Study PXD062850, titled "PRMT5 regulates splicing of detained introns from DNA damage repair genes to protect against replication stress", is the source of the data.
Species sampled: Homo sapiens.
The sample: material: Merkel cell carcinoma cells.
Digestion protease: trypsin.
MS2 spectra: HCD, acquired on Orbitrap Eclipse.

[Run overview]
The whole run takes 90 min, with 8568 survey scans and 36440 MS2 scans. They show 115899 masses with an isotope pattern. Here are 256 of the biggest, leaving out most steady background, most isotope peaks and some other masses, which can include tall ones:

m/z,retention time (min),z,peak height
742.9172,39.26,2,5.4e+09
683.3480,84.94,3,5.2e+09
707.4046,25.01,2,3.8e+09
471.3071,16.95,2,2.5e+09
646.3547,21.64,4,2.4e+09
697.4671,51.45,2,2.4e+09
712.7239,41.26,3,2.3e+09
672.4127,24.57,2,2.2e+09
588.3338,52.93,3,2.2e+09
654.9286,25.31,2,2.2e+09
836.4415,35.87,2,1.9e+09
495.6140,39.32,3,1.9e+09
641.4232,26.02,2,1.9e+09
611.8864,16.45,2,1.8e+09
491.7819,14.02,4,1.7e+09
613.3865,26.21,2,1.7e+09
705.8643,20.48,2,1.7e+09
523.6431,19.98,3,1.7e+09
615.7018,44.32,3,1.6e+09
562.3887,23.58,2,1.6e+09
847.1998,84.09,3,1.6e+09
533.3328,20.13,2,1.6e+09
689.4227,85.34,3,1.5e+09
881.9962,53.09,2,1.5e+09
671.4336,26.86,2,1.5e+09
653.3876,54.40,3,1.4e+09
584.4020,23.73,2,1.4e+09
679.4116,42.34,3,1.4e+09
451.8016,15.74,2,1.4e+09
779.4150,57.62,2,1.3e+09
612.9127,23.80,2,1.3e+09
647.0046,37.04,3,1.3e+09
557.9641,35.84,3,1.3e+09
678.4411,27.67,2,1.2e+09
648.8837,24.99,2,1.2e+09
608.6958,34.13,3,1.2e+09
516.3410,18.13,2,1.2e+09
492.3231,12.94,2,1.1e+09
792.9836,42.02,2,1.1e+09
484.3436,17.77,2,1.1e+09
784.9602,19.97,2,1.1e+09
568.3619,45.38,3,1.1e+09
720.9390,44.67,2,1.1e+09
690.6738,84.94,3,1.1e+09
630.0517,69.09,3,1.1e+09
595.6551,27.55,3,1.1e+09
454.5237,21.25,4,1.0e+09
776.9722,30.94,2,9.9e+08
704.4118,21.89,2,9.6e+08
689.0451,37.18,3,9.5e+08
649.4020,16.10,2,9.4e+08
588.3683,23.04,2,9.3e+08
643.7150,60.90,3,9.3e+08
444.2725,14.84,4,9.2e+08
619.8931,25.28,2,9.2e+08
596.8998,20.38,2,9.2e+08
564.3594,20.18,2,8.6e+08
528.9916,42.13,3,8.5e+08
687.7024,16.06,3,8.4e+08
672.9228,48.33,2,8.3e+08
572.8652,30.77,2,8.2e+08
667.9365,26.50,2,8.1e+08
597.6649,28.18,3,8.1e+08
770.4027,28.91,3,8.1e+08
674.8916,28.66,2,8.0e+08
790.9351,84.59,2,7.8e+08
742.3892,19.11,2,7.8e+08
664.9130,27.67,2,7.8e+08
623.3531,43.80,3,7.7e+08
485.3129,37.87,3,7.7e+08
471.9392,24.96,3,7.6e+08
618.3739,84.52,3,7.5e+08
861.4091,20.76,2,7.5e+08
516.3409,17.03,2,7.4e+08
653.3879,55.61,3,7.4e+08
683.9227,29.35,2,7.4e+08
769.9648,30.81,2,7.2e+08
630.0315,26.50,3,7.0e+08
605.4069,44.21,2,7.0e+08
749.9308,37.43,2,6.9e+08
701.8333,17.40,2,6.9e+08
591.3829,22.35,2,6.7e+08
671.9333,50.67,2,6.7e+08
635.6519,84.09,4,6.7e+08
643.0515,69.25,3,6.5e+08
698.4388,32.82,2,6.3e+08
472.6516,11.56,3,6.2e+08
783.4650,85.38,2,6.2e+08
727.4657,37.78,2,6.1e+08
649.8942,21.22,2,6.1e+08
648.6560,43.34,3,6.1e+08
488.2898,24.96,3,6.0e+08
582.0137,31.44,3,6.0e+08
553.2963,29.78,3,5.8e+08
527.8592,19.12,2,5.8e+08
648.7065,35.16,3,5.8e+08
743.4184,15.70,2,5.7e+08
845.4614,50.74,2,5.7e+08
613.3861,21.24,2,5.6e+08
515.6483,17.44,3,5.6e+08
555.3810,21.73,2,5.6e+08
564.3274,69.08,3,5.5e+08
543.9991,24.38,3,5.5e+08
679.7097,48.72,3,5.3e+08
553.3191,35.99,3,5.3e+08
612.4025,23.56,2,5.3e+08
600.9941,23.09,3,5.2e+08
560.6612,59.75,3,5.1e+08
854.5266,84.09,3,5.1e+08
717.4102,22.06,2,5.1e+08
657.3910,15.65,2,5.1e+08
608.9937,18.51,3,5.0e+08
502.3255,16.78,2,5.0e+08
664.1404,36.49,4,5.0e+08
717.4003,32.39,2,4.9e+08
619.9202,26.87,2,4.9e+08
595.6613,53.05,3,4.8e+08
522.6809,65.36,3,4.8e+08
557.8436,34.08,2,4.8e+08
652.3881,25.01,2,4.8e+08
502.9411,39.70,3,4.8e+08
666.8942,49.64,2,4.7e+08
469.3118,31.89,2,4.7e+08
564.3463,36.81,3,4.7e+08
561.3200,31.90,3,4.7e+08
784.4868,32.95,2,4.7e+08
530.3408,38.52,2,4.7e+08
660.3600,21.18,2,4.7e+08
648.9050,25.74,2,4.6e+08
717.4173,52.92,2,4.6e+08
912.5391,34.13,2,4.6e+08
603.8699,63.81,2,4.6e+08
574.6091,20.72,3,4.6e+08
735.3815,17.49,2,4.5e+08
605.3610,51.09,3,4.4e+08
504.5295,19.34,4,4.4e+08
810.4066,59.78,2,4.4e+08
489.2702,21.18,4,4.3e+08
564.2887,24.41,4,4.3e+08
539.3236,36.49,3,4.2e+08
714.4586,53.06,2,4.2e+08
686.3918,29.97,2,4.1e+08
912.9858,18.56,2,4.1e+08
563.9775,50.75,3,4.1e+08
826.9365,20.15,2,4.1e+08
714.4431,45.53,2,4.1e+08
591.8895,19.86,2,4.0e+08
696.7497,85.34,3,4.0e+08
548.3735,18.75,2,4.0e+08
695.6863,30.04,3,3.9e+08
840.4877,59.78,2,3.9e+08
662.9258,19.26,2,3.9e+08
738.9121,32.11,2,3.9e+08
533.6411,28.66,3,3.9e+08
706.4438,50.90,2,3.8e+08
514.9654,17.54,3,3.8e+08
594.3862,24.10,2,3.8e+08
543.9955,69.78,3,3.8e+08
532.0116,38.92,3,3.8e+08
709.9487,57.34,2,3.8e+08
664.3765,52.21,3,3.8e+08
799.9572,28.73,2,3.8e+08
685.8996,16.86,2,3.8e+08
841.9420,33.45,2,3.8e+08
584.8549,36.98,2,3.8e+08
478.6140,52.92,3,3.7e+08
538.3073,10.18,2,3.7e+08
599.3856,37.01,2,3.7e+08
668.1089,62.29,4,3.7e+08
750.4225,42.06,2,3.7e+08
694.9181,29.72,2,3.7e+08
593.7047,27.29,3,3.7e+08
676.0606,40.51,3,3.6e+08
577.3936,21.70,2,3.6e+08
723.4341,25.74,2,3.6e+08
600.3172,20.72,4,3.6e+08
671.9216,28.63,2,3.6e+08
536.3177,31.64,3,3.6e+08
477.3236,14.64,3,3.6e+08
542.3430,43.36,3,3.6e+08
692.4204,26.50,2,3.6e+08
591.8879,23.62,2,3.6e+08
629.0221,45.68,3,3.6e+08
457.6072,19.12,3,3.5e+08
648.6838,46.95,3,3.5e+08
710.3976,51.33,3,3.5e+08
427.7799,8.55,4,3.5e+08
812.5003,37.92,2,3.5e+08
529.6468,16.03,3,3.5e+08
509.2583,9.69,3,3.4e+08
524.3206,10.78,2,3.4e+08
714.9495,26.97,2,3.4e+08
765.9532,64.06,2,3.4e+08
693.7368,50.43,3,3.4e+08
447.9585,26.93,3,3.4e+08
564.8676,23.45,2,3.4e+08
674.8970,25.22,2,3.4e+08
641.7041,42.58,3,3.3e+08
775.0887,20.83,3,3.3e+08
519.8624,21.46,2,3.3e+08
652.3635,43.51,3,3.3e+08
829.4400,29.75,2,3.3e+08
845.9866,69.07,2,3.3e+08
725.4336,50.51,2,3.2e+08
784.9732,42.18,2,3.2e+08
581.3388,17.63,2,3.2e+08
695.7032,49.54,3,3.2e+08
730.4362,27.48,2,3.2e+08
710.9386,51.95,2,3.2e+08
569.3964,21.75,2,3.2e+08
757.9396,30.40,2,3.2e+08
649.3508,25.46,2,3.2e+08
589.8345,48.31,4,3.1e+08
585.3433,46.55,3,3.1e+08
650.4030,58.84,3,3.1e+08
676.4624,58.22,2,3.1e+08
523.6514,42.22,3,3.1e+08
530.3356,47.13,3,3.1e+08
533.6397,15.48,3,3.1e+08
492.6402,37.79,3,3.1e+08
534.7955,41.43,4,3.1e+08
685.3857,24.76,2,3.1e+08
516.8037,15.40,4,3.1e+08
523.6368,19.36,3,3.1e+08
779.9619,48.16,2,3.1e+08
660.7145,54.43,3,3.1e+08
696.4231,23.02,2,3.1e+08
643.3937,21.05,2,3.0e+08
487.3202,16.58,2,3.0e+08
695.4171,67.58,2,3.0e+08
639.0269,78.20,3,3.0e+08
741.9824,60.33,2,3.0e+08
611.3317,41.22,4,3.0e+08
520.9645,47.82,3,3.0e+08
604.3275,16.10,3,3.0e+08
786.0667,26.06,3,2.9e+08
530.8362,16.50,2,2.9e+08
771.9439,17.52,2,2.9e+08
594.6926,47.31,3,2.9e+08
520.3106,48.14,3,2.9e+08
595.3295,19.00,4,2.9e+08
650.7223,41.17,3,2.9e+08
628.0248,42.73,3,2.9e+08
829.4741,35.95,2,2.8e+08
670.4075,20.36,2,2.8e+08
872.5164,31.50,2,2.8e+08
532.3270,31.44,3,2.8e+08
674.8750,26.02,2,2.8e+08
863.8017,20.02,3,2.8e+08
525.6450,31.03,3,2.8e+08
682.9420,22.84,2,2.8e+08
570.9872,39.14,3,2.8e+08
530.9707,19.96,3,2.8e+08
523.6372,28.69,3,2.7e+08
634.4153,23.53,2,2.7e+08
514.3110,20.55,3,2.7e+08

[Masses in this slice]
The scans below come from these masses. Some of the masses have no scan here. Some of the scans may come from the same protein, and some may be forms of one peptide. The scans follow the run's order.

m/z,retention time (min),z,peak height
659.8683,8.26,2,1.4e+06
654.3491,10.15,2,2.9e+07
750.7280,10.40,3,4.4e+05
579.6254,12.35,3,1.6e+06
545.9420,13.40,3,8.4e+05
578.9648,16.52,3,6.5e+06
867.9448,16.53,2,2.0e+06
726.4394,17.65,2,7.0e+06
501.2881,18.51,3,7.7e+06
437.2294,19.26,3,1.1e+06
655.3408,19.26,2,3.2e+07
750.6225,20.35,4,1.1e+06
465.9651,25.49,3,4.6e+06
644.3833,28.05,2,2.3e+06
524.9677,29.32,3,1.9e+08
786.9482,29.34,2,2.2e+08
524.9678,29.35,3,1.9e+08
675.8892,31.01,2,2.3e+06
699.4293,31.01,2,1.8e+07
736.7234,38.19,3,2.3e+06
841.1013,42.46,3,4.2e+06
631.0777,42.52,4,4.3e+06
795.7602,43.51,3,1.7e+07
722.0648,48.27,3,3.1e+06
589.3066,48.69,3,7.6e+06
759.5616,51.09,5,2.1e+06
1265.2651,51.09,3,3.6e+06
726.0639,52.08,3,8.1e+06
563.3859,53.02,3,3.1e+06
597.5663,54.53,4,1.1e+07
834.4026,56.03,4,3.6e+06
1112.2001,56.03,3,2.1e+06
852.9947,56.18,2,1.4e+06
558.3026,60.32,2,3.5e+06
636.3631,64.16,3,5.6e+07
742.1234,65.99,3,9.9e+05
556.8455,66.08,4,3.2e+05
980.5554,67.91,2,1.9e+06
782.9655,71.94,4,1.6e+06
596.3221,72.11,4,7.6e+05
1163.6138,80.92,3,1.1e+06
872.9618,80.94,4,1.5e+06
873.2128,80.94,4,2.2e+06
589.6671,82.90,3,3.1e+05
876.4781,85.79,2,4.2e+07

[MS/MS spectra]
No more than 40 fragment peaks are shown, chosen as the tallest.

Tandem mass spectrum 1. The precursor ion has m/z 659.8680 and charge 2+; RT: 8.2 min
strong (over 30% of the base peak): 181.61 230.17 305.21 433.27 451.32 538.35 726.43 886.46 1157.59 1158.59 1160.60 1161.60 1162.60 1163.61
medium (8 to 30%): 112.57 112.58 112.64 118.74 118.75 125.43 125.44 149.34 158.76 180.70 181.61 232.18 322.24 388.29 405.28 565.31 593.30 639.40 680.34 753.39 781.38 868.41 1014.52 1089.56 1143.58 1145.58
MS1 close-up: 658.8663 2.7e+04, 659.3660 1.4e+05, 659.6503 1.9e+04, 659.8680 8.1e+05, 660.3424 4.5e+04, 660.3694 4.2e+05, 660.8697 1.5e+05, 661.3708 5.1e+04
Interpreted peaks: 451.32 (y1); 538.35 (y2); 639.40 (y3); 886.46 (y5); 433.27 (b2); 680.34 (b4); 781.38 (b5); 868.41 (b6); 405.28 (a2); 753.39 (a5); 305.21 (tag ion)
Possible peptides:
#1 [+304.2071]-AGSC[+57.0215]TSK[+304.2071], probability 80%
#2 [+304.2071]-AGC[+57.0215]STSK[+304.2071], probability 10%
From: Inositol polyphosphate-4-phosphatase type I A (INPP4A, Q96PE3), if the peptide is right

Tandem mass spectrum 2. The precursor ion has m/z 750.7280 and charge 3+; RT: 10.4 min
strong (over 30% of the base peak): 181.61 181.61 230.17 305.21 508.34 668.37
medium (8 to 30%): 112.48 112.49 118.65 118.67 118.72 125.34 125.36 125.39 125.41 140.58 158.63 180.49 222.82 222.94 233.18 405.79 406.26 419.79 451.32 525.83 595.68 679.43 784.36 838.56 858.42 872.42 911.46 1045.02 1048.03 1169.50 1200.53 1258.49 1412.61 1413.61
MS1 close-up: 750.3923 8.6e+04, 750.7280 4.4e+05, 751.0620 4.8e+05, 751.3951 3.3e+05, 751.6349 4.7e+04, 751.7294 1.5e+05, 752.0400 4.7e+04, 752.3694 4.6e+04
Interpreted peaks: 451.32 (y1); 508.34 (y2); 668.37 (y3); 911.46 (y5); 1200.53 (y7); 1412.61 (y9); 406.26 (b1); 838.56 (b2); 419.79 (b2++); 525.83 (b4++); 305.21 (tag ion); 1413.61 (y9 isotope)
Possible peptides:
#1 [+304.2071]-TK[+304.2071]PDEC[+57.0215]NEC[+57.0215]GK[+304.2071], probability 99%
From: RB-associated KRAB zinc finger protein (RBAK, Q9NYW8)

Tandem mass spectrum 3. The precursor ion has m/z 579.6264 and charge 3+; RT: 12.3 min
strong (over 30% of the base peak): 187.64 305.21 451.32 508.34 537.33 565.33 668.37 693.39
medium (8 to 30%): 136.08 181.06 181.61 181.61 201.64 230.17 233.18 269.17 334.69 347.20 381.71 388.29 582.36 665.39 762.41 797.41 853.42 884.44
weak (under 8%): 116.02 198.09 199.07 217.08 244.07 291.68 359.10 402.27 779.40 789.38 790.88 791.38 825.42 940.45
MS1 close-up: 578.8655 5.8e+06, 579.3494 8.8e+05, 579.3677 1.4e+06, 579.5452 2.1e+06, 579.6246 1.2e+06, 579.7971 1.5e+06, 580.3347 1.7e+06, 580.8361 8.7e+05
Interpreted peaks: 451.32 (y1); 508.34 (y2); 668.37 (y3); 334.69 (y3++); 797.41 (y4); 884.44 (y5); 402.27 (b1); 565.33 (b2); 693.39 (b3); 853.42 (b4); 940.45 (b5); 779.40 (y4-H2O); 537.33 (a2); 665.39 (a3); 825.42 (a4); 199.07 (internal SE-H2O); 217.08 (internal SE); 136.08 (immonium Y); 305.21 (tag ion)
Possible peptides:
#1 [+304.2071]-PYQC[+57.0215]SEC[+57.0215]GK[+304.2071], probability 99%
From: RB-associated KRAB zinc finger protein (RBAK, Q9NYW8) (or a close relative)

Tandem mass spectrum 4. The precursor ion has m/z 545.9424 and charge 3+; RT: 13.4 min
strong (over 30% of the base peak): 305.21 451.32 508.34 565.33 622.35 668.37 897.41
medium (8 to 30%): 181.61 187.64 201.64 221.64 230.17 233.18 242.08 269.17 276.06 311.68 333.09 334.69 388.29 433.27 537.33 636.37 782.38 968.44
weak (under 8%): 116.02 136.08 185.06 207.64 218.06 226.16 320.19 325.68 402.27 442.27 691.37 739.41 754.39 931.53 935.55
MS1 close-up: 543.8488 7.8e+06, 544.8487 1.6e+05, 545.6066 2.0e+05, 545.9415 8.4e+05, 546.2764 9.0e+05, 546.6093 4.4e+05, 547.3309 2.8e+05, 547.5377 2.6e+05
Interpreted peaks: 451.32 (y1); 226.16 (y1++); 508.34 (y2); 668.37 (y3); 334.69 (y3++); 739.41 (y4); 402.27 (b1); 565.33 (b2); 622.35 (b3); 782.38 (b4); 897.41 (b5); 968.44 (b6); 537.33 (a2); 754.39 (a4); 218.06 (internal GC[+57.0215]); 276.06 (internal C[+57.0215]D); 333.09 (internal GC[+57.0215]D); 136.08 (immonium Y); 305.21 (tag ion)
Possible peptides:
#1 [+304.2071]-PYGC[+57.0215]DAC[+57.0215]GK[+304.2071], probability 90%

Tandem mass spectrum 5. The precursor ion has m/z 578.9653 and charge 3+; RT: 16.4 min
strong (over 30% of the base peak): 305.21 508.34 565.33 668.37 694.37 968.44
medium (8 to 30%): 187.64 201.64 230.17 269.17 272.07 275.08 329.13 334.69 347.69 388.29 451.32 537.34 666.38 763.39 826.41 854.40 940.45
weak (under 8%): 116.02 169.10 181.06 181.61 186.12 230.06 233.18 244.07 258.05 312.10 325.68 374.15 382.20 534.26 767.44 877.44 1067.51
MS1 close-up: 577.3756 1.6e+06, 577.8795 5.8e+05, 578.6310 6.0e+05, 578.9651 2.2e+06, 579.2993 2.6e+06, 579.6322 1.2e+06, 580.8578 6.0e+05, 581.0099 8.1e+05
Interpreted peaks: 451.32 (y1); 508.34 (y2); 668.37 (y3); 334.69 (y3++); 767.44 (y4); 565.33 (b2); 694.37 (b3); 854.40 (b4); 968.44 (b5); 1067.51 (b6); 537.34 (a2); 666.38 (a3); 826.41 (a4); 940.45 (a5); 275.08 (internal C[+57.0215]N); 374.15 (internal C[+57.0215]NV); 305.21 (tag ion)
Possible peptides:
#1 [+304.2071]-PYEC[+57.0215]NVC[+57.0215]GK[+304.2071], probability 99%
From: RB-associated KRAB zinc finger protein (RBAK, Q9NYW8) (or a close relative)

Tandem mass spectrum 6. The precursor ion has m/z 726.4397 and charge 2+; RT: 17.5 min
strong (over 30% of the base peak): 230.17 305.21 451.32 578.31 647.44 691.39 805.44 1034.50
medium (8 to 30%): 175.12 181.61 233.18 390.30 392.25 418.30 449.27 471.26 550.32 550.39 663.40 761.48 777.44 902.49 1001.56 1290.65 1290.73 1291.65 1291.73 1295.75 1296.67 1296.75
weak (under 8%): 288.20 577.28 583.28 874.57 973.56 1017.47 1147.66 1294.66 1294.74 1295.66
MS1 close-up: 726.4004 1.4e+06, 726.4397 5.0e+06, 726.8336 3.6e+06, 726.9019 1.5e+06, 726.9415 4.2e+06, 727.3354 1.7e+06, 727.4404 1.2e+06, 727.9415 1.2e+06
Interpreted peaks: 451.32 (y1); 550.39 (y2); 647.44 (y3); 761.48 (y4); 874.57 (y5); 392.25 (b1); 449.27 (b2); 578.31 (b3); 691.39 (b4); 805.44 (b5); 902.49 (b6); 1001.56 (b7); 550.32 (a3); 663.40 (a4); 777.44 (a5); 973.56 (a7); 305.21 (tag ion)
Possible peptides:
#1 [+304.2071]-SGEINPVK[+304.2071], probability 99%
From: Splicing factor, arginine/serine-rich 19 (SCAF1, Q9H7N4) (or a close relative)

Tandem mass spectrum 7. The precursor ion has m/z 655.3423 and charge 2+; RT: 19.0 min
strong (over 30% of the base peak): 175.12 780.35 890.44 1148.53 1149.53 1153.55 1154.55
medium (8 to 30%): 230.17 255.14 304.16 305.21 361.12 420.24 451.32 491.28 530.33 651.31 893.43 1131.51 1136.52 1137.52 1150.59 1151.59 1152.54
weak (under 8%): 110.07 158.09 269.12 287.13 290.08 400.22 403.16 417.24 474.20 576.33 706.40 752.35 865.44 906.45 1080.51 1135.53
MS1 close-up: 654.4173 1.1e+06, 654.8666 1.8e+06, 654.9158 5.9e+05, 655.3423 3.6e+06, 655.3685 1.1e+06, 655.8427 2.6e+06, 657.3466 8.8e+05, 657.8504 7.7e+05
Interpreted peaks: 175.12 (y1); 304.16 (y2); 417.24 (y3); 530.33 (y4); 890.44 (y7); 420.24 (b1); 491.28 (b2); 651.31 (b3); 780.35 (b4); 893.43 (b5); 158.09 (y1-NH3); 287.13 (y2-NH3); 400.22 (y3-NH3); 752.35 (a4); 865.44 (a5); 290.08 (internal C[+57.0215]E); 361.12 (internal AC[+57.0215]E); 403.16 (internal C[+57.0215]EL); 474.20 (internal AC[+57.0215]EL); 305.21 (tag ion)
Possible peptides:
#1 [+304.2071]-DAC[+57.0215]ELIER, probability 99%
From: Translation machinery-associated protein 16 (TMA16, Q96EY4)

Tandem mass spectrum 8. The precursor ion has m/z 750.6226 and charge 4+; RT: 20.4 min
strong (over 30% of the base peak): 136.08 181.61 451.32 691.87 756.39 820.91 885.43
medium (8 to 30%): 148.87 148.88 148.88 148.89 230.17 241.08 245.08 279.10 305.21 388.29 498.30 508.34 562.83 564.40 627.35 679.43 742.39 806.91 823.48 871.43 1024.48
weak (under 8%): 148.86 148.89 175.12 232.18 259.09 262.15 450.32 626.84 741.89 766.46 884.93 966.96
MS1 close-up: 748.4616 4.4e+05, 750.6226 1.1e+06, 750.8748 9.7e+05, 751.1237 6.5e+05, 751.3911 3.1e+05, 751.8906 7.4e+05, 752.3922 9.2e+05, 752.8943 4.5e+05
Interpreted peaks: 451.32 (y1); 564.40 (y2); 679.43 (y3); 766.46 (y4); 823.48 (y5); 498.30 (b3++); 562.83 (b4++); 627.35 (b5++); 691.87 (b6++); 756.39 (b7++); 820.91 (b8++); 885.43 (b9++); 966.96 (b10++); 1024.48 (b11++); 241.08 (internal EE-H2O); 245.08 (internal DE); 259.09 (internal EE); 279.10 (internal YD); 136.08 (immonium Y); 305.21 (tag ion)
Possible peptides:
#1 [+304.2071]-K[+304.2071]EEEEEEEEYDEGSN[+0.9840]LK[+304.2071], probability 99%
From: Malectin (MLEC, Q14165)

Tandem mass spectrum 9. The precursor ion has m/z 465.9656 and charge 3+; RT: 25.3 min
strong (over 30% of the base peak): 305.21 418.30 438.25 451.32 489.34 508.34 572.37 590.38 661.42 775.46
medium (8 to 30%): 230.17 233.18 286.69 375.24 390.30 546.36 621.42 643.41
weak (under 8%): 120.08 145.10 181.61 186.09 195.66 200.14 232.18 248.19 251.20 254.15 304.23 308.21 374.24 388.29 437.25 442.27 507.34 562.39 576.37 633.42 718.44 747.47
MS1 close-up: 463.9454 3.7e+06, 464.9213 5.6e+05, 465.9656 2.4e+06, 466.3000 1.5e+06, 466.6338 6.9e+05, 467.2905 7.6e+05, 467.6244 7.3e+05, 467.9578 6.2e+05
Interpreted peaks: 451.32 (y1); 508.34 (y2); 621.42 (y3); 418.30 (b1); 489.34 (b2); 590.38 (b3); 661.42 (b4); 775.46 (b5); 718.44 (y4-NH3); 572.37 (b3-H2O); 643.41 (b4-H2O); 390.30 (a1); 562.39 (a3); 633.42 (a4); 747.47 (a5); 186.09 (internal AN); 305.21 (tag ion)
Possible peptides:
#1 [+304.2071]-IATANLGK[+304.2071], probability 99%
From: Transmembrane protein 214 (TMEM214, Q6NUQ4)

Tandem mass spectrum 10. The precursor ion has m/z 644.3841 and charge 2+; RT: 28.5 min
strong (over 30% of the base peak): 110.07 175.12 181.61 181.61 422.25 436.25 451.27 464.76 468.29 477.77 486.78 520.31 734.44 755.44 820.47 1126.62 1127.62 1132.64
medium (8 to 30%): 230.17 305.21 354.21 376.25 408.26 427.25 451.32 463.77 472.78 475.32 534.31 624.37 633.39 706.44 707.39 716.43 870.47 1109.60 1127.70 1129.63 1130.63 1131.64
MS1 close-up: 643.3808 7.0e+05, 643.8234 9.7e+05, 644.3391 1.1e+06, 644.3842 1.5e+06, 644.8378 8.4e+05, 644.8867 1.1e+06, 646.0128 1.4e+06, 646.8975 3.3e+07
Interpreted peaks: 175.12 (y1); 468.29 (y4); 755.44 (y7); 870.47 (y8); 707.39 (b4); 820.47 (b5); 354.21 (y3-NH3); 451.27 (y4-NH3); 305.21 (tag ion)
Possible peptides:
#1 [+304.2071]-LDSSLPPVR, probability 99%
From: Telomere length regulation protein TEL2 homolog (TELO2, Q9Y4R8)

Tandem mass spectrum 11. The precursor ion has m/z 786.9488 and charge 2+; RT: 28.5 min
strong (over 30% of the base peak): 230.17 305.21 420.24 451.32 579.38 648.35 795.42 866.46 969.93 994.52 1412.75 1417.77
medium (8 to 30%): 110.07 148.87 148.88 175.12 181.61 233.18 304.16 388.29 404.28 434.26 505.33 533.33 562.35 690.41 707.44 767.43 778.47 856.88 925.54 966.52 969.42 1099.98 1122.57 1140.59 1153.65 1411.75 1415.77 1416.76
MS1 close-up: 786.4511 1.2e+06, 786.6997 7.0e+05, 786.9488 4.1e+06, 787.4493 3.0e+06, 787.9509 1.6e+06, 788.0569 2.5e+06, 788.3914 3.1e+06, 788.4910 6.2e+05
Interpreted peaks: 451.32 (y1); 579.38 (y2); 707.44 (y3); 778.47 (y4); 925.54 (y5); 1153.65 (y7); 420.24 (b1); 533.33 (b2); 648.35 (b3); 795.42 (b4); 866.46 (b5); 994.52 (b6); 1122.57 (b7); 562.35 (y2-NH3); 690.41 (y3-NH3); 505.33 (a2); 767.43 (a4); 966.52 (a6); 305.21 (tag ion)
Possible peptides:
#1 [+304.2071]-DLDFAQQK[+304.2071], probability 99%
From: SURP and G-patch domain-containing protein 2 (SUGP2, Q8IX01)

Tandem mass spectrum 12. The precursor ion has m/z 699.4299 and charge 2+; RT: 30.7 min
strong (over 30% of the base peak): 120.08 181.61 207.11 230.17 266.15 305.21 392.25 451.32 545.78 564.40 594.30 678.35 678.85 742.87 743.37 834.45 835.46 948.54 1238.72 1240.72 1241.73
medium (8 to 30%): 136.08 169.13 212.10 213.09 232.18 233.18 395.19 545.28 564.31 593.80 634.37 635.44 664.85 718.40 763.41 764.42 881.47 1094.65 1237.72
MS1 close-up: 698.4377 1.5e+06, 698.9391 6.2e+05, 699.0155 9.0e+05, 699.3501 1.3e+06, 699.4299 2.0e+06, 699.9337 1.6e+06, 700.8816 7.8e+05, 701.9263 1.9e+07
Interpreted peaks: 451.32 (y1); 564.40 (y2); 635.44 (y3); 392.25 (b1); 634.37 (b3); 763.41 (b4); 834.45 (b5); 305.21 (tag ion)
Possible peptides:
#1 [+304.2071]-SLEEALK[+304.2071], probability 75%
#2 something else, probability 25%
From: Transmembrane protein 214 (TMEM214, Q6NUQ4), if the peptide is right

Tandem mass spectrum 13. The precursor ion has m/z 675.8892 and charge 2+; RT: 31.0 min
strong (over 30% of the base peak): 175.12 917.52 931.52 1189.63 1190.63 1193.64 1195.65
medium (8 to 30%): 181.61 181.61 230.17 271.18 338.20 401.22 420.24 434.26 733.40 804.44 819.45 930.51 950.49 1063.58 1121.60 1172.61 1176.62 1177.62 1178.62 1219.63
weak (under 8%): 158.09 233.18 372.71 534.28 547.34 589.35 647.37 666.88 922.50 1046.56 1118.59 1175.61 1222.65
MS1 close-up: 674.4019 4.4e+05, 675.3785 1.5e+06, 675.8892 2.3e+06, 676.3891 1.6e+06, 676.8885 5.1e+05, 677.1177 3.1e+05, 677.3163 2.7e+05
Interpreted peaks: 175.12 (y1); 589.35 (y5); 804.44 (y7); 917.52 (y8); 434.26 (b1); 547.34 (b2); 819.45 (b5); 950.49 (b6); 1063.58 (b7); 158.09 (y1-NH3); 271.18 (y2-NH3); 1046.56 (b7-NH3); 922.50 (a6); 666.88 (precursor-H2O++)
Possible peptides:
#1 [+304.2071]-EIQSGMLLR, probability 99%
From: Inositol polyphosphate-4-phosphatase type I A (INPP4A, Q96PE3)

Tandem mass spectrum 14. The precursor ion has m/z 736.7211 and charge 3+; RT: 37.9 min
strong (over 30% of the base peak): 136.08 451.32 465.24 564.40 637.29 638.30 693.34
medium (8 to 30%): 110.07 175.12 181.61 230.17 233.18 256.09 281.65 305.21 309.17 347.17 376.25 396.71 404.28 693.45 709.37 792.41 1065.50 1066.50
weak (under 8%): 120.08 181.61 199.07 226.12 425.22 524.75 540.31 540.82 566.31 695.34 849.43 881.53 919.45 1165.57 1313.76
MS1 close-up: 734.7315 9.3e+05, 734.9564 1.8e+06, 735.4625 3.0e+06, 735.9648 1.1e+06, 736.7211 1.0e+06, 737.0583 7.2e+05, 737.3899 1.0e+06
Interpreted peaks: 451.32 (y1); 564.40 (y2); 693.45 (y3); 881.53 (y5); 465.24 (b1); 693.34 (b3); 792.41 (b4); 849.43 (b5); 1065.50 (b7); 136.08 (immonium Y); 305.21 (tag ion)
Possible peptides:
#1 [+304.2071]-C[+57.0215]PMVGSEVYSTEIK[+304.2071], probability 99%
From: RuvB-like 1 (RUVBL1, Q9Y265)

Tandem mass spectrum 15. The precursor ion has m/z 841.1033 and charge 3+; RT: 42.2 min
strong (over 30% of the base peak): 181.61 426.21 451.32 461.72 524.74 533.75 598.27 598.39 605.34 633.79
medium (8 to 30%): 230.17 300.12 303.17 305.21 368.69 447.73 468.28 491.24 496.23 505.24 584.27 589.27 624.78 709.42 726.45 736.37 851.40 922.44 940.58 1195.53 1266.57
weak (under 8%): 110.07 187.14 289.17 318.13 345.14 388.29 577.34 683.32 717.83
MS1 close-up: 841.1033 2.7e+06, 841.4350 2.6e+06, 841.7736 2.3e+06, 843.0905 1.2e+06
Interpreted peaks: 451.32 (y1); 598.39 (y2); 726.45 (y3); 940.58 (y5); 468.28 (b1); 605.34 (b2); 303.17 (b2++); 736.37 (b3); 368.69 (b3++); 851.40 (b4); 426.21 (b4++); 922.44 (b5); 461.72 (b5++); 505.24 (b6++); 533.75 (b7++); 1195.53 (b8); 598.27 (b8++); 1266.57 (b9); 633.79 (b9++); 683.32 (b10++); 709.42 (y3-NH3); 496.23 (b6-H2O++); 524.74 (b7-H2O++); 589.27 (b8-H2O++); 624.78 (b9-H2O++); 717.83 (b11-H2O++); 577.34 (a2); 300.12 (internal SET-H2O); 318.13 (internal SET); 345.14 (internal ASGE); 110.07 (immonium H); 305.21 (tag ion)
Possible peptides:
#1 [+304.2071]-YHMDASGEAVSETLQFK[+304.2071], probability 99%
From: SURP and G-patch domain-containing protein 2 (SUGP2, Q8IX01)

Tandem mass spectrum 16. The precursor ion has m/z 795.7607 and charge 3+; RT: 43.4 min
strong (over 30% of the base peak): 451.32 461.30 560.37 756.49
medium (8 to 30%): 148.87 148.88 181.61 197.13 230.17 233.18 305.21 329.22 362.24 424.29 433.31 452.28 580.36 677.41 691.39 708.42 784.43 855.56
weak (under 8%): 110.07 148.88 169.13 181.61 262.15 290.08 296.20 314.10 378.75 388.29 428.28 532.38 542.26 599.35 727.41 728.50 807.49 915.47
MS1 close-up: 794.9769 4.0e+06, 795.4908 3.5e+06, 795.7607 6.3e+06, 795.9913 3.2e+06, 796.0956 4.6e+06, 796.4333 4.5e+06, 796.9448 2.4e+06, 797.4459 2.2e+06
Interpreted peaks: 451.32 (y1); 580.36 (y2); 708.42 (y3); 807.49 (y4); 362.24 (b1); 461.30 (b2); 560.37 (b3); 756.49 (b5); 855.56 (b6); 691.39 (y3-NH3); 433.31 (a2); 532.38 (a3); 728.50 (a5); 169.13 (internal VP-CO); 197.13 (internal VP); 290.08 (internal C[+57.0215]E); 296.20 (internal VVP); 542.26 (internal PVVMD); 305.21 (tag ion)
Possible peptides:
#1 [+304.2071]-GVVPVVMDC[+57.0215]ESTVQEK[+304.2071], probability 99%
From: Condensin-2 complex subunit D3 (NCAPD3, P42695)

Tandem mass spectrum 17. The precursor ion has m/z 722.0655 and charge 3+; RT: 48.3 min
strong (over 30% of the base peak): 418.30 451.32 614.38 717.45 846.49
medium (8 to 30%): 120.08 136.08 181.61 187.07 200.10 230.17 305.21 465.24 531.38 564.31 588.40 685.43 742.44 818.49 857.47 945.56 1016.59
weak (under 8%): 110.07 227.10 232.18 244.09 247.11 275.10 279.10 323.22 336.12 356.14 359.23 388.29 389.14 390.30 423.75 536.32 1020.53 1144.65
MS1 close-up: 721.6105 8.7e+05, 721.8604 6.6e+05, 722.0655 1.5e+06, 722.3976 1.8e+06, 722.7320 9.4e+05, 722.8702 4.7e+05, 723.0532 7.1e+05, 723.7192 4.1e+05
Interpreted peaks: 451.32 (y1); 614.38 (y2); 685.43 (y3); 742.44 (y4); 857.47 (y5); 1020.53 (y6); 418.30 (b1); 531.38 (b2); 588.40 (b3); 717.45 (b4); 846.49 (b5); 945.56 (b6); 1016.59 (b7); 1144.65 (b8); 390.30 (a1); 818.49 (a5); 187.07 (internal GE); 200.10 (internal AQ); 244.09 (internal DGA); 279.10 (internal YD); 336.12 (internal YDG); 136.08 (immonium Y); 305.21 (tag ion)
Possible peptides:
#1 [+304.2071]-LLGEEVAQYDGAYK[+304.2071], probability 99%
From: Pyruvate dehydrogenase E1 component subunit beta, mitochondrial (PDHB, P11177)

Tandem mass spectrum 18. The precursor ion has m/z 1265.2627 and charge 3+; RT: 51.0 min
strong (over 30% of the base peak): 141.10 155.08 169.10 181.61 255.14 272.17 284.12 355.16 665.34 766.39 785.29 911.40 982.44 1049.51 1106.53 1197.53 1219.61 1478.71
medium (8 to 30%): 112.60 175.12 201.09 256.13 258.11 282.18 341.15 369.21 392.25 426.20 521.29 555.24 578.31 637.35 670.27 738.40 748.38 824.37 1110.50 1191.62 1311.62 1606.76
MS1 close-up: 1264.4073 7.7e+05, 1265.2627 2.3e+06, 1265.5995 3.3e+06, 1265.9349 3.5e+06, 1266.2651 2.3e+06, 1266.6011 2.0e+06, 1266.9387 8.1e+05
Interpreted peaks: 175.12 (y1); 272.17 (y2); 824.37 (y7); 911.40 (y8); 982.44 (y9); 1110.50 (y10); 1197.53 (y11); 1478.71 (y14); 1606.76 (y16); 392.25 (b1); 521.29 (b2); 578.31 (b3); 665.34 (b4); 766.39 (b5); 1049.51 (b8); 1106.53 (b9); 1219.61 (b10); 255.14 (y2-NH3); 748.38 (b5-H2O); 637.35 (a4); 738.40 (a5); 1191.62 (a10); 141.10 (internal PA-CO); 155.08 (internal PG); 169.10 (internal PA); 201.09 (internal EA); 258.11 (internal GEA); 282.18 (internal PAL); 284.12 (internal PAD); 341.15 (internal PADG); 355.16 (internal PGEA); 369.21 (internal PALS); 426.20 (internal PGEAA); 555.24 (internal PGEAAE)
Possible peptides:
#1 [+304.2071]-SEGSTPADGLPGEAAEDDLAGAPALSQASSGTC[+57.0215]FPR, probability 90%
From: SURP and G-patch domain-containing protein 2 (SUGP2, Q8IX01)

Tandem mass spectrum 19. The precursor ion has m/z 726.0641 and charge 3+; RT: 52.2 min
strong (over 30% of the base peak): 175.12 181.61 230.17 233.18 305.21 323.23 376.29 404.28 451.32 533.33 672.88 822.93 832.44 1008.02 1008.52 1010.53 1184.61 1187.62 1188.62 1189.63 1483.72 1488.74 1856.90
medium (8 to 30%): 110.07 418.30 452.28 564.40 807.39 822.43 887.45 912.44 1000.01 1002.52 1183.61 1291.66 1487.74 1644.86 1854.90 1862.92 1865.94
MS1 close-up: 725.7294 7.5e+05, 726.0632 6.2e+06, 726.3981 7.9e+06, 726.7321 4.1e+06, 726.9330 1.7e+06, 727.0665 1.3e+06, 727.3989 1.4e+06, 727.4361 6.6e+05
Interpreted peaks: 451.32 (y1); 564.40 (y2); 1644.86 (y11); 822.93 (y11++); 418.30 (b1); 1483.72 (b10); 1008.52 (b6-H2O); 305.21 (tag ion)
Possible peptides:
#1 [+304.2071]-INEMYASLQEELK[+304.2071], probability 55%
#2 [+304.2071]-GRARDEAEMEYLK[+304.2071], probability 5%
#3 something else, probability 40%
From: BRCA1-A complex subunit Abraxas 1 (ABRAXAS1, Q6UWZ7), if the peptide is right

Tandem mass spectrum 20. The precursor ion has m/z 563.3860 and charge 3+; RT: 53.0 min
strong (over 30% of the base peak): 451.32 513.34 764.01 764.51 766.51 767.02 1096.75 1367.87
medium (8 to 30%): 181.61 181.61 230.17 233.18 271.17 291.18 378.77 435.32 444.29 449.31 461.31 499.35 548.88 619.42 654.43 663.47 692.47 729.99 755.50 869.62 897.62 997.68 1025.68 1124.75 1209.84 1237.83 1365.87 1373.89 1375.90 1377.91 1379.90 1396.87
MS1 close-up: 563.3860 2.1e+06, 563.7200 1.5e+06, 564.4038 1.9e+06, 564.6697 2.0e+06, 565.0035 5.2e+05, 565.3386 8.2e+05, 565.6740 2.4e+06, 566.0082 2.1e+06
Interpreted peaks: 451.32 (y1); 663.47 (y3); 461.31 (b1); 897.62 (b5); 449.31 (b5++); 1025.68 (b6); 513.34 (b6++); 1124.75 (b7); 1237.83 (b8); 619.42 (b8++); 271.17 (b2-NH3++); 654.43 (b3-NH3); 869.62 (a5); 997.68 (a6); 1096.75 (a7); 1209.84 (a8)
Possible peptides:
#1 [+304.2071]-RPLLLQVLK[+304.2071], probability 99%
From: Telomere length regulation protein TEL2 homolog (TELO2, Q9Y4R8)

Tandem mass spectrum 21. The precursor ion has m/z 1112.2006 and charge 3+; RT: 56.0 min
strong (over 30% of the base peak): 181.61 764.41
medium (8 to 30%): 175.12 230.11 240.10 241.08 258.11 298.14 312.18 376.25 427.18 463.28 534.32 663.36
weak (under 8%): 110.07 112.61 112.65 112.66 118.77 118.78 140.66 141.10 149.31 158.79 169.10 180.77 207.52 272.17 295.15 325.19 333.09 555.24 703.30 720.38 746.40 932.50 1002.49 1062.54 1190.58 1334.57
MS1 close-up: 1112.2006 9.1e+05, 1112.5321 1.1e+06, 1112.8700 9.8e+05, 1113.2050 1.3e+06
Interpreted peaks: 175.12 (y1); 312.18 (y2); 376.25 (b1); 463.28 (b2); 534.32 (b3); 663.36 (b4); 764.41 (b5); 932.50 (b7); 1190.58 (b9); 295.15 (y2-NH3); 746.40 (b5-H2O); 298.14 (internal PAE); 333.09 (internal C[+57.0215]GD); 427.18 (internal PAEE); 555.24 (internal PAEEQ); 110.07 (immonium H)
Possible peptides:
#1 [+304.2071]-ASAETPAEEQELLTQVC[+57.0215]GDVLSTC[+57.0215]EHR, probability 90%
From: Condensin-2 complex subunit D3 (NCAPD3, P42695)

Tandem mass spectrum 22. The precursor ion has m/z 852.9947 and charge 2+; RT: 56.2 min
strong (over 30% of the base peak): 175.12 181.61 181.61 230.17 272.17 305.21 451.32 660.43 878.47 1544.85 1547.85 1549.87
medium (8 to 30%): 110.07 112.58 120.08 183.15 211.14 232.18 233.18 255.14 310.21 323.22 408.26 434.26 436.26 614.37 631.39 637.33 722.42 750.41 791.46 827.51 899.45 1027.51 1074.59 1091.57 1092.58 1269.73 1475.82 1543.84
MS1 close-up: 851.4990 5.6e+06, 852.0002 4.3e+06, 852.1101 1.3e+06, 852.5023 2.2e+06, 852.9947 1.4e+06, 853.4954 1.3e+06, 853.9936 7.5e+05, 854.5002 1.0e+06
Interpreted peaks: 175.12 (y1); 631.39 (y5); 827.51 (y7); 1269.73 (y12); 436.26 (b1); 637.33 (b4); 750.41 (b5); 878.47 (b6); 1074.59 (b8); 614.37 (y5-NH3); 408.26 (a1); 722.42 (a5); 310.21 (internal VPI); 120.08 (immonium F); 305.21 (tag ion)
Possible peptides:
#1 [+304.2071]-MSGGLQPVPIVFR, probability 99%
From: Pyruvate dehydrogenase E1 component subunit beta, mitochondrial (PDHB, P11177)

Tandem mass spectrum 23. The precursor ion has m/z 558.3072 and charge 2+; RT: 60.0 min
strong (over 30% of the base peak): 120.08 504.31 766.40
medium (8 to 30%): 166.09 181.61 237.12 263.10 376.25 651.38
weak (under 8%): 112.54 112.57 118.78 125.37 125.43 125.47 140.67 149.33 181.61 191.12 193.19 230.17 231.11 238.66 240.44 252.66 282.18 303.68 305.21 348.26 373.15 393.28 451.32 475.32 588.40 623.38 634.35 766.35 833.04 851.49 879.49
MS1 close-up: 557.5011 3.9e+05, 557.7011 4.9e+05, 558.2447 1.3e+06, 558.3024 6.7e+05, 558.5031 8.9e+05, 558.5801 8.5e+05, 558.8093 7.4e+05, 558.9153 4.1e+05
Interpreted peaks: 166.09 (y1); 237.12 (y2); 376.25 (b1); 504.31 (b2); 651.38 (b3); 766.40 (b4); 879.49 (b5); 634.35 (b3-NH3); 348.26 (a1); 623.38 (a3); 851.49 (a5); 263.10 (internal FD); 120.08 (immonium F); 305.21 (tag ion)
Possible peptides:
#1 [+304.2071]-AQFDLAF, probability 99%
From: Procollagen-lysine,2-oxoglutarate 5-dioxygenase 1 (PLOD1, Q02809)

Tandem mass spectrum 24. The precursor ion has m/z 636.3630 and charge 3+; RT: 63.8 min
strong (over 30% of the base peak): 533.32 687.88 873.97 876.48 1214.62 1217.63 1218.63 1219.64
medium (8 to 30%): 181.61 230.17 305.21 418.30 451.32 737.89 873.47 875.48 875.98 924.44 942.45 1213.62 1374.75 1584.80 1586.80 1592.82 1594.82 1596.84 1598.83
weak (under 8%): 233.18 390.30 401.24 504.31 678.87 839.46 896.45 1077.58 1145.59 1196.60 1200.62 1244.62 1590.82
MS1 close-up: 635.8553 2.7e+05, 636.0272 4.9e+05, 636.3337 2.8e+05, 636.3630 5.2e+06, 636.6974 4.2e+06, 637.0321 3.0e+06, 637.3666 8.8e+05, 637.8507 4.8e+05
Interpreted peaks: none
Possible peptides: no peptide assigned

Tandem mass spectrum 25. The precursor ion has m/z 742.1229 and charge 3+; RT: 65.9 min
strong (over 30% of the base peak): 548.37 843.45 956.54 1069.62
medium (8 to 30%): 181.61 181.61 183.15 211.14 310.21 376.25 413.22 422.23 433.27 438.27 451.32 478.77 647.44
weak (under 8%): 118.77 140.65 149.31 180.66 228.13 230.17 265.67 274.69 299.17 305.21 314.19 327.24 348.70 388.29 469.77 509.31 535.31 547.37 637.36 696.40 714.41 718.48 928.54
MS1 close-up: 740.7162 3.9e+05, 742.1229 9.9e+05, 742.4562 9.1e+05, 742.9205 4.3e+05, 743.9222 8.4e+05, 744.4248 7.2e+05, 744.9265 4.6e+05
Interpreted peaks: 451.32 (y1); 548.37 (y2); 274.69 (y2++); 647.44 (y3); 718.48 (y4); 376.25 (b1); 433.27 (b2); 714.41 (b5); 843.45 (b6); 956.54 (b7); 1069.62 (b8); 696.40 (b5-H2O); 928.54 (a7); 183.15 (internal LP-CO); 211.14 (internal LP); 228.13 (internal VQ); 299.17 (internal VQA); 310.21 (internal PLV); 438.27 (internal PLVQ); 509.31 (internal PLVQA); 637.36 (internal PPSEIL); 305.21 (tag ion)
Possible peptides:
#1 [+304.2071]-AGPPSEILPLVQAVPK[+304.2071], probability 99%
From: ATP-binding cassette sub-family C member 10 (ABCC10, Q5T3U5)

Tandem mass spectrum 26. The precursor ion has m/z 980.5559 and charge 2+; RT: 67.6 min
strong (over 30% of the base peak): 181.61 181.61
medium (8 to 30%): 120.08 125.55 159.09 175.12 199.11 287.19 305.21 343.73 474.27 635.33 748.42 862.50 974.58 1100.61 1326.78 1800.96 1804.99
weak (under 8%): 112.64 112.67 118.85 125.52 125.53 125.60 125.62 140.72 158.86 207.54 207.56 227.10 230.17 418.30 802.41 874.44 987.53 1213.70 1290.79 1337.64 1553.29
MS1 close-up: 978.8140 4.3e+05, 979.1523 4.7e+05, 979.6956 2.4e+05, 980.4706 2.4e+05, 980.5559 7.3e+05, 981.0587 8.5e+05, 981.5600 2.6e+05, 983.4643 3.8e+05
Interpreted peaks: 175.12 (y1); 474.27 (y4); 802.41 (y8); 635.33 (b3); 748.42 (b4); 974.58 (b6); 305.21 (tag ion)
Possible peptides:
#1 [+304.2071]-SNELLLLAAAGEGLER, probability 90%
From: Mitochondrial protein C2orf69 (C2orf69, Q8N8R5)

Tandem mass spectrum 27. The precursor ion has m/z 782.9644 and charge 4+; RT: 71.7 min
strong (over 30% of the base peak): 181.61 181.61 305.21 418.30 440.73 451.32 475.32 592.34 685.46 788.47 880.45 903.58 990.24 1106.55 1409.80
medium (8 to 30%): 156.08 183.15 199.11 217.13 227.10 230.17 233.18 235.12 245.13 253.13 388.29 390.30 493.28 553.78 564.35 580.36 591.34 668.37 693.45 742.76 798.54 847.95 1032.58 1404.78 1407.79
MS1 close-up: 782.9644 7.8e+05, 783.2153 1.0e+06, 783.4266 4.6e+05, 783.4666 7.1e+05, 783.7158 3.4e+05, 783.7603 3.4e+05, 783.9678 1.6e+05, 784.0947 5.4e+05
Interpreted peaks: 451.32 (y1); 580.36 (y2); 693.45 (y3); 903.58 (y5); 418.30 (b1); 475.32 (b2); 685.46 (b4); 798.54 (b5); 390.30 (a1); 305.21 (tag ion)
Possible peptides:
#1 [+304.2071]-IGPILDNSTLQSEVK[+304.2071]PILEK[+304.2071] plus a sodium ion in place of a proton (+21.982 Da), site not determined, probability 40%
#2 something else, probability 60%
From: Serine/threonine-protein phosphatase 2A 65 kDa regulatory subunit A alpha isoform (PPP2R1A, P30153), if the peptide is right

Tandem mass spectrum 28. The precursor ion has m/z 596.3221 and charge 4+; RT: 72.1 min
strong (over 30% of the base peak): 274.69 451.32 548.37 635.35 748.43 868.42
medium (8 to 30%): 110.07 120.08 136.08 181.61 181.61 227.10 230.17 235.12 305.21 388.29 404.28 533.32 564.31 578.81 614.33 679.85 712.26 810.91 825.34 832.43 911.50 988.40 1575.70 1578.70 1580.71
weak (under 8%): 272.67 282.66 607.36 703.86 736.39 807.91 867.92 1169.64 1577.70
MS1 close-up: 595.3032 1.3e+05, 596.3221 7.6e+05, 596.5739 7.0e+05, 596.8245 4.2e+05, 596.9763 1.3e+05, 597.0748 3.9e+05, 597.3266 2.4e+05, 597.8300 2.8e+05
Interpreted peaks: 451.32 (y1); 548.37 (y2); 274.69 (y2++); 578.81 (y8++); 614.33 (y9++); 679.85 (y10++); 736.39 (y11++); 404.28 (b1); 564.31 (b2); 635.35 (b3); 748.43 (b4); 911.50 (b5); 607.36 (a3); 136.08 (immonium Y); 305.21 (tag ion)
Possible peptides:
#1 [+304.2071]-VC[+57.0215]ALYIMAGTVDDVPK[+304.2071] with a sodium ion in place of a proton (+21.982 Da) (unlocalised), probability 90%
From: Malectin (MLEC, Q14165)

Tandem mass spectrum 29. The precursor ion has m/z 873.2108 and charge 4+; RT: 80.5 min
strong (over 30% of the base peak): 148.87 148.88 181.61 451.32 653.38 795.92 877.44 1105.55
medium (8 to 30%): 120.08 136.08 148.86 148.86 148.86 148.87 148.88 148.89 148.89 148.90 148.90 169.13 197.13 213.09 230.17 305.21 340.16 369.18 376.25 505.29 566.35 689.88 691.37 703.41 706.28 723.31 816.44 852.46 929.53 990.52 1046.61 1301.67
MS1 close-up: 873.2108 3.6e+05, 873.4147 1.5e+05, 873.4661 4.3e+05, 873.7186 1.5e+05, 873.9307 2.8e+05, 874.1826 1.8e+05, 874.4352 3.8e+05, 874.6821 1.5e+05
Interpreted peaks: 451.32 (y1); 566.35 (y2); 653.38 (y3); 816.44 (y4); 929.53 (y5); 376.25 (b1); 505.29 (b2); 691.37 (b3); 877.44 (b5); 990.52 (b6); 1105.55 (b7); 1301.67 (b9); 340.16 (internal PQN); 136.08 (immonium Y); 305.21 (tag ion)
Possible peptides:
#1 [+304.2071]-AEWADIDPVPQNDGPNPVVQIIYSDK[+304.2071] via the M+1 peak, probability 85%
#2 something else, probability 15%
From: Protein farnesyltransferase/geranylgeranyltransferase type-1 subunit alpha (FNTA, P49354)

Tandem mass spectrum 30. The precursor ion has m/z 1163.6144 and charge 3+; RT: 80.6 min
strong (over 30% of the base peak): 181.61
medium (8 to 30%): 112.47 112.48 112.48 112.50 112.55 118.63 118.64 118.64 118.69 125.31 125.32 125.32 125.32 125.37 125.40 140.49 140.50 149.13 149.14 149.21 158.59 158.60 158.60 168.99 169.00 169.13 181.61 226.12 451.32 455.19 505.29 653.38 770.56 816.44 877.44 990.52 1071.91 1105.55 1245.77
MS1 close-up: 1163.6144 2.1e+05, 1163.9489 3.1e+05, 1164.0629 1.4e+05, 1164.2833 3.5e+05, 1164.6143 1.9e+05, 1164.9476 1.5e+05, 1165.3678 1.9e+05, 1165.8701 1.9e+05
Interpreted peaks: 451.32 (y1); 653.38 (y3); 816.44 (y4); 505.29 (b2); 877.44 (b5); 990.52 (b6); 1105.55 (b7); 455.19 (internal PQND)
Possible peptides:
#1 [+304.2071]-AEWADIDPVPQNDGPNPVVQIIYSDK[+304.2071], probability 90%
From: Protein farnesyltransferase/geranylgeranyltransferase type-1 subunit alpha (FNTA, P49354)

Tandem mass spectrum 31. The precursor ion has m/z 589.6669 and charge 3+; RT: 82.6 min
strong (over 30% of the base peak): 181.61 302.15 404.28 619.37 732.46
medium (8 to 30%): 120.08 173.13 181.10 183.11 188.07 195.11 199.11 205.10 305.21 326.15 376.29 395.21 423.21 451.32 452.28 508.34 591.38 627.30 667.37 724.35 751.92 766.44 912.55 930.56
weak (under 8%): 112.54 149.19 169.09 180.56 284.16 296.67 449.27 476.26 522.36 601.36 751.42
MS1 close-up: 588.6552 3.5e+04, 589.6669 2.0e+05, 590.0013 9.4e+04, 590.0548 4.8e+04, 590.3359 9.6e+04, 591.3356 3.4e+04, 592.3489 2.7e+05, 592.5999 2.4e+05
Interpreted peaks: 205.10 (y1); 302.15 (y2); 627.30 (y5); 724.35 (y6); 404.28 (b1); 619.37 (b3); 732.46 (b4); 930.56 (b6); 601.36 (b3-H2O); 912.55 (b6-H2O); 376.29 (a1); 591.38 (a3); 181.10 (internal PT-H2O); 195.11 (internal PP); 199.11 (internal PT); 326.15 (internal PPM); 423.21 (internal PPPM); 305.21 (tag ion)
Possible peptides:
#1 [+304.2071]-VSQLPTLPPPMPW, probability 99%
From: Splicing factor, arginine/serine-rich 19 (SCAF1, Q9H7N4)

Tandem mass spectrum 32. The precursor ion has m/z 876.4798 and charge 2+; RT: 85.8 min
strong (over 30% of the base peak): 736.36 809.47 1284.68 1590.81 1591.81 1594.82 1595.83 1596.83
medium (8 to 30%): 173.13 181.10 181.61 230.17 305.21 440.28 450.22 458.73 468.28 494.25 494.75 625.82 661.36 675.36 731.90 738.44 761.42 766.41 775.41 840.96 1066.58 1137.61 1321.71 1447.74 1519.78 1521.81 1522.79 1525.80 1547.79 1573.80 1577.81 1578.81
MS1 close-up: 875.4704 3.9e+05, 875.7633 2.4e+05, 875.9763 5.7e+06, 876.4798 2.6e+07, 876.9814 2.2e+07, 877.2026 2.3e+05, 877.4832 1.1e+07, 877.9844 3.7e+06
Interpreted peaks: none
Possible peptides: not identified

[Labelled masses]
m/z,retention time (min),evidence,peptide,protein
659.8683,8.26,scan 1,[+304.2071]-AGSC[+57.0215]TSK[+304.2071] (uncertain),"INPP4A, if the peptide is right"
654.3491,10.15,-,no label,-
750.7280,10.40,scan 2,[+304.2071]-TK[+304.2071]PDEC[+57.0215]NEC[+57.0215]GK[+304.2071],RBAK
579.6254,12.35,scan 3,[+304.2071]-PYQC[+57.0215]SEC[+57.0215]GK[+304.2071],RBAK (or a close relative)
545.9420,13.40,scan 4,[+304.2071]-PYGC[+57.0215]DAC[+57.0215]GK[+304.2071],-
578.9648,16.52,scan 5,[+304.2071]-PYEC[+57.0215]NVC[+57.0215]GK[+304.2071],RBAK (or a close relative)
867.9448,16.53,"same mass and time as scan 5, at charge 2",[+304.2071]-PYEC[+57.0215]NVC[+57.0215]GK[+304.2071],RBAK (or a close relative)
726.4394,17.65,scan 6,[+304.2071]-SGEINPVK[+304.2071],SCAF1 (or a close relative)
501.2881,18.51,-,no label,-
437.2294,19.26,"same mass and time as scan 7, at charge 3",[+304.2071]-DAC[+57.0215]ELIER,TMA16
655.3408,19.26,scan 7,[+304.2071]-DAC[+57.0215]ELIER,TMA16
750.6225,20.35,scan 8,[+304.2071]-K[+304.2071]EEEEEEEEYDEGSN[+0.9840]LK[+304.2071],MLEC
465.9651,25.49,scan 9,[+304.2071]-IATANLGK[+304.2071],TMEM214
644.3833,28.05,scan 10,[+304.2071]-LDSSLPPVR,TELO2
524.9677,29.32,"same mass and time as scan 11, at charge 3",[+304.2071]-DLDFAQQK[+304.2071],SUGP2
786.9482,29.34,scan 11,[+304.2071]-DLDFAQQK[+304.2071],SUGP2
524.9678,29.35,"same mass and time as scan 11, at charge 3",[+304.2071]-DLDFAQQK[+304.2071],SUGP2
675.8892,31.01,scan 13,[+304.2071]-EIQSGMLLR,INPP4A
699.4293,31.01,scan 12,[+304.2071]-SLEEALK[+304.2071] (uncertain),"TMEM214, if the peptide is right"
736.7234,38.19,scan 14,[+304.2071]-C[+57.0215]PMVGSEVYSTEIK[+304.2071],RUVBL1
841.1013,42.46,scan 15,[+304.2071]-YHMDASGEAVSETLQFK[+304.2071],SUGP2
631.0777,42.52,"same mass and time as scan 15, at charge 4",[+304.2071]-YHMDASGEAVSETLQFK[+304.2071],SUGP2
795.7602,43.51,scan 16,[+304.2071]-GVVPVVMDC[+57.0215]ESTVQEK[+304.2071],NCAPD3
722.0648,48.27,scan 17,[+304.2071]-LLGEEVAQYDGAYK[+304.2071],PDHB
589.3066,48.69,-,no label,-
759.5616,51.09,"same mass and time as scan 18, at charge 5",[+304.2071]-SEGSTPADGLPGEAAEDDLAGAPALSQASSGTC[+57.0215]FPR,SUGP2
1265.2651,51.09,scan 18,[+304.2071]-SEGSTPADGLPGEAAEDDLAGAPALSQASSGTC[+57.0215]FPR,SUGP2
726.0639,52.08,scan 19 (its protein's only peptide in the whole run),[+304.2071]-INEMYASLQEELK[+304.2071] (uncertain),"ABRAXAS1, if the peptide is right (rests on one peptide)"
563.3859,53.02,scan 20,[+304.2071]-RPLLLQVLK[+304.2071],TELO2
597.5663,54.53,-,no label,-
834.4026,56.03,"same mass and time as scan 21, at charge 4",[+304.2071]-ASAETPAEEQELLTQVC[+57.0215]GDVLSTC[+57.0215]EHR,NCAPD3
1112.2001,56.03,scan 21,[+304.2071]-ASAETPAEEQELLTQVC[+57.0215]GDVLSTC[+57.0215]EHR,NCAPD3
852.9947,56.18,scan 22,[+304.2071]-MSGGLQPVPIVFR,PDHB
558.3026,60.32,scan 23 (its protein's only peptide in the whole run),[+304.2071]-AQFDLAF,PLOD1 (rests on one peptide)
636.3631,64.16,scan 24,no label,-
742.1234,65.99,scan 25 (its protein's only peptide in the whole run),[+304.2071]-AGPPSEILPLVQAVPK[+304.2071],ABCC10 (rests on one peptide)
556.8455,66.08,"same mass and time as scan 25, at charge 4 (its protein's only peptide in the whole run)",[+304.2071]-AGPPSEILPLVQAVPK[+304.2071],ABCC10 (rests on one peptide)
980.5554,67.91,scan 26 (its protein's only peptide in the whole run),[+304.2071]-SNELLLLAAAGEGLER,C2orf69 (rests on one peptide)
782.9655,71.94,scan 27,"[+304.2071]-IGPILDNSTLQSEVK[+304.2071]PILEK[+304.2071] plus a sodium ion in place of a proton (+21.982 Da), site not determined (only a guess)","PPP2R1A, if the peptide is right"
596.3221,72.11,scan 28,"[+304.2071]-VC[+57.0215]ALYIMAGTVDDVPK[+304.2071] and a sodium ion in place of a proton (+21.982 Da), position not fixed by the fragments",MLEC
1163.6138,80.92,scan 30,[+304.2071]-AEWADIDPVPQNDGPNPVVQIIYSDK[+304.2071],FNTA
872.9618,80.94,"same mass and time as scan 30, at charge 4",[+304.2071]-AEWADIDPVPQNDGPNPVVQIIYSDK[+304.2071],FNTA
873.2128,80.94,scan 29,[+304.2071]-AEWADIDPVPQNDGPNPVVQIIYSDK[+304.2071] via the M+1 peak,FNTA
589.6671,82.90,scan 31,[+304.2071]-VSQLPTLPPPMPW,SCAF1
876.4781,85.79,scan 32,no label,-

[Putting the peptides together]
- Scans 2, 3 and 5: 3 peptides of RB-associated KRAB zinc finger protein (RBAK, Q9NYW8). These scans cover residues 160-170, 288-296 and 428-436 of its 714 residues. 2 of the peptides could also come from a close relative.
- Scans 6 and 31: 2 peptides of Splicing factor, arginine/serine-rich 19 (SCAF1, Q9H7N4). These scans cover residues 1078-1090 and 1255-1262 of its 1312 residues. 1 of the peptides could also come from a close relative.
- Scans 8 and 28: 2 peptides of Malectin (MLEC, Q14165). These scans cover residues 205-220 and 230-246 of its 292 residues.
- Scans 10 and 20: 2 peptides of Telomere length regulation protein TEL2 homolog (TELO2, Q9Y4R8). These scans cover residues 329-337 and 395-403 of its 837 residues.
- Scans 11, 15 and 18: 3 peptides of SURP and G-patch domain-containing protein 2 (SUGP2, Q8IX01). These scans cover residues 22-38, 915-950 and 1001-1008 of its 1082 residues.
- Scans 16 and 21: 2 peptides of Condensin-2 complex subunit D3 (NCAPD3, P42695). These scans cover residues 623-638 and 808-834 of its 1498 residues.
- Scans 17 and 22: 2 peptides of Pyruvate dehydrogenase E1 component subunit beta, mitochondrial (PDHB, P11177). These scans cover residues 55-68 and 133-145 of its 359 residues.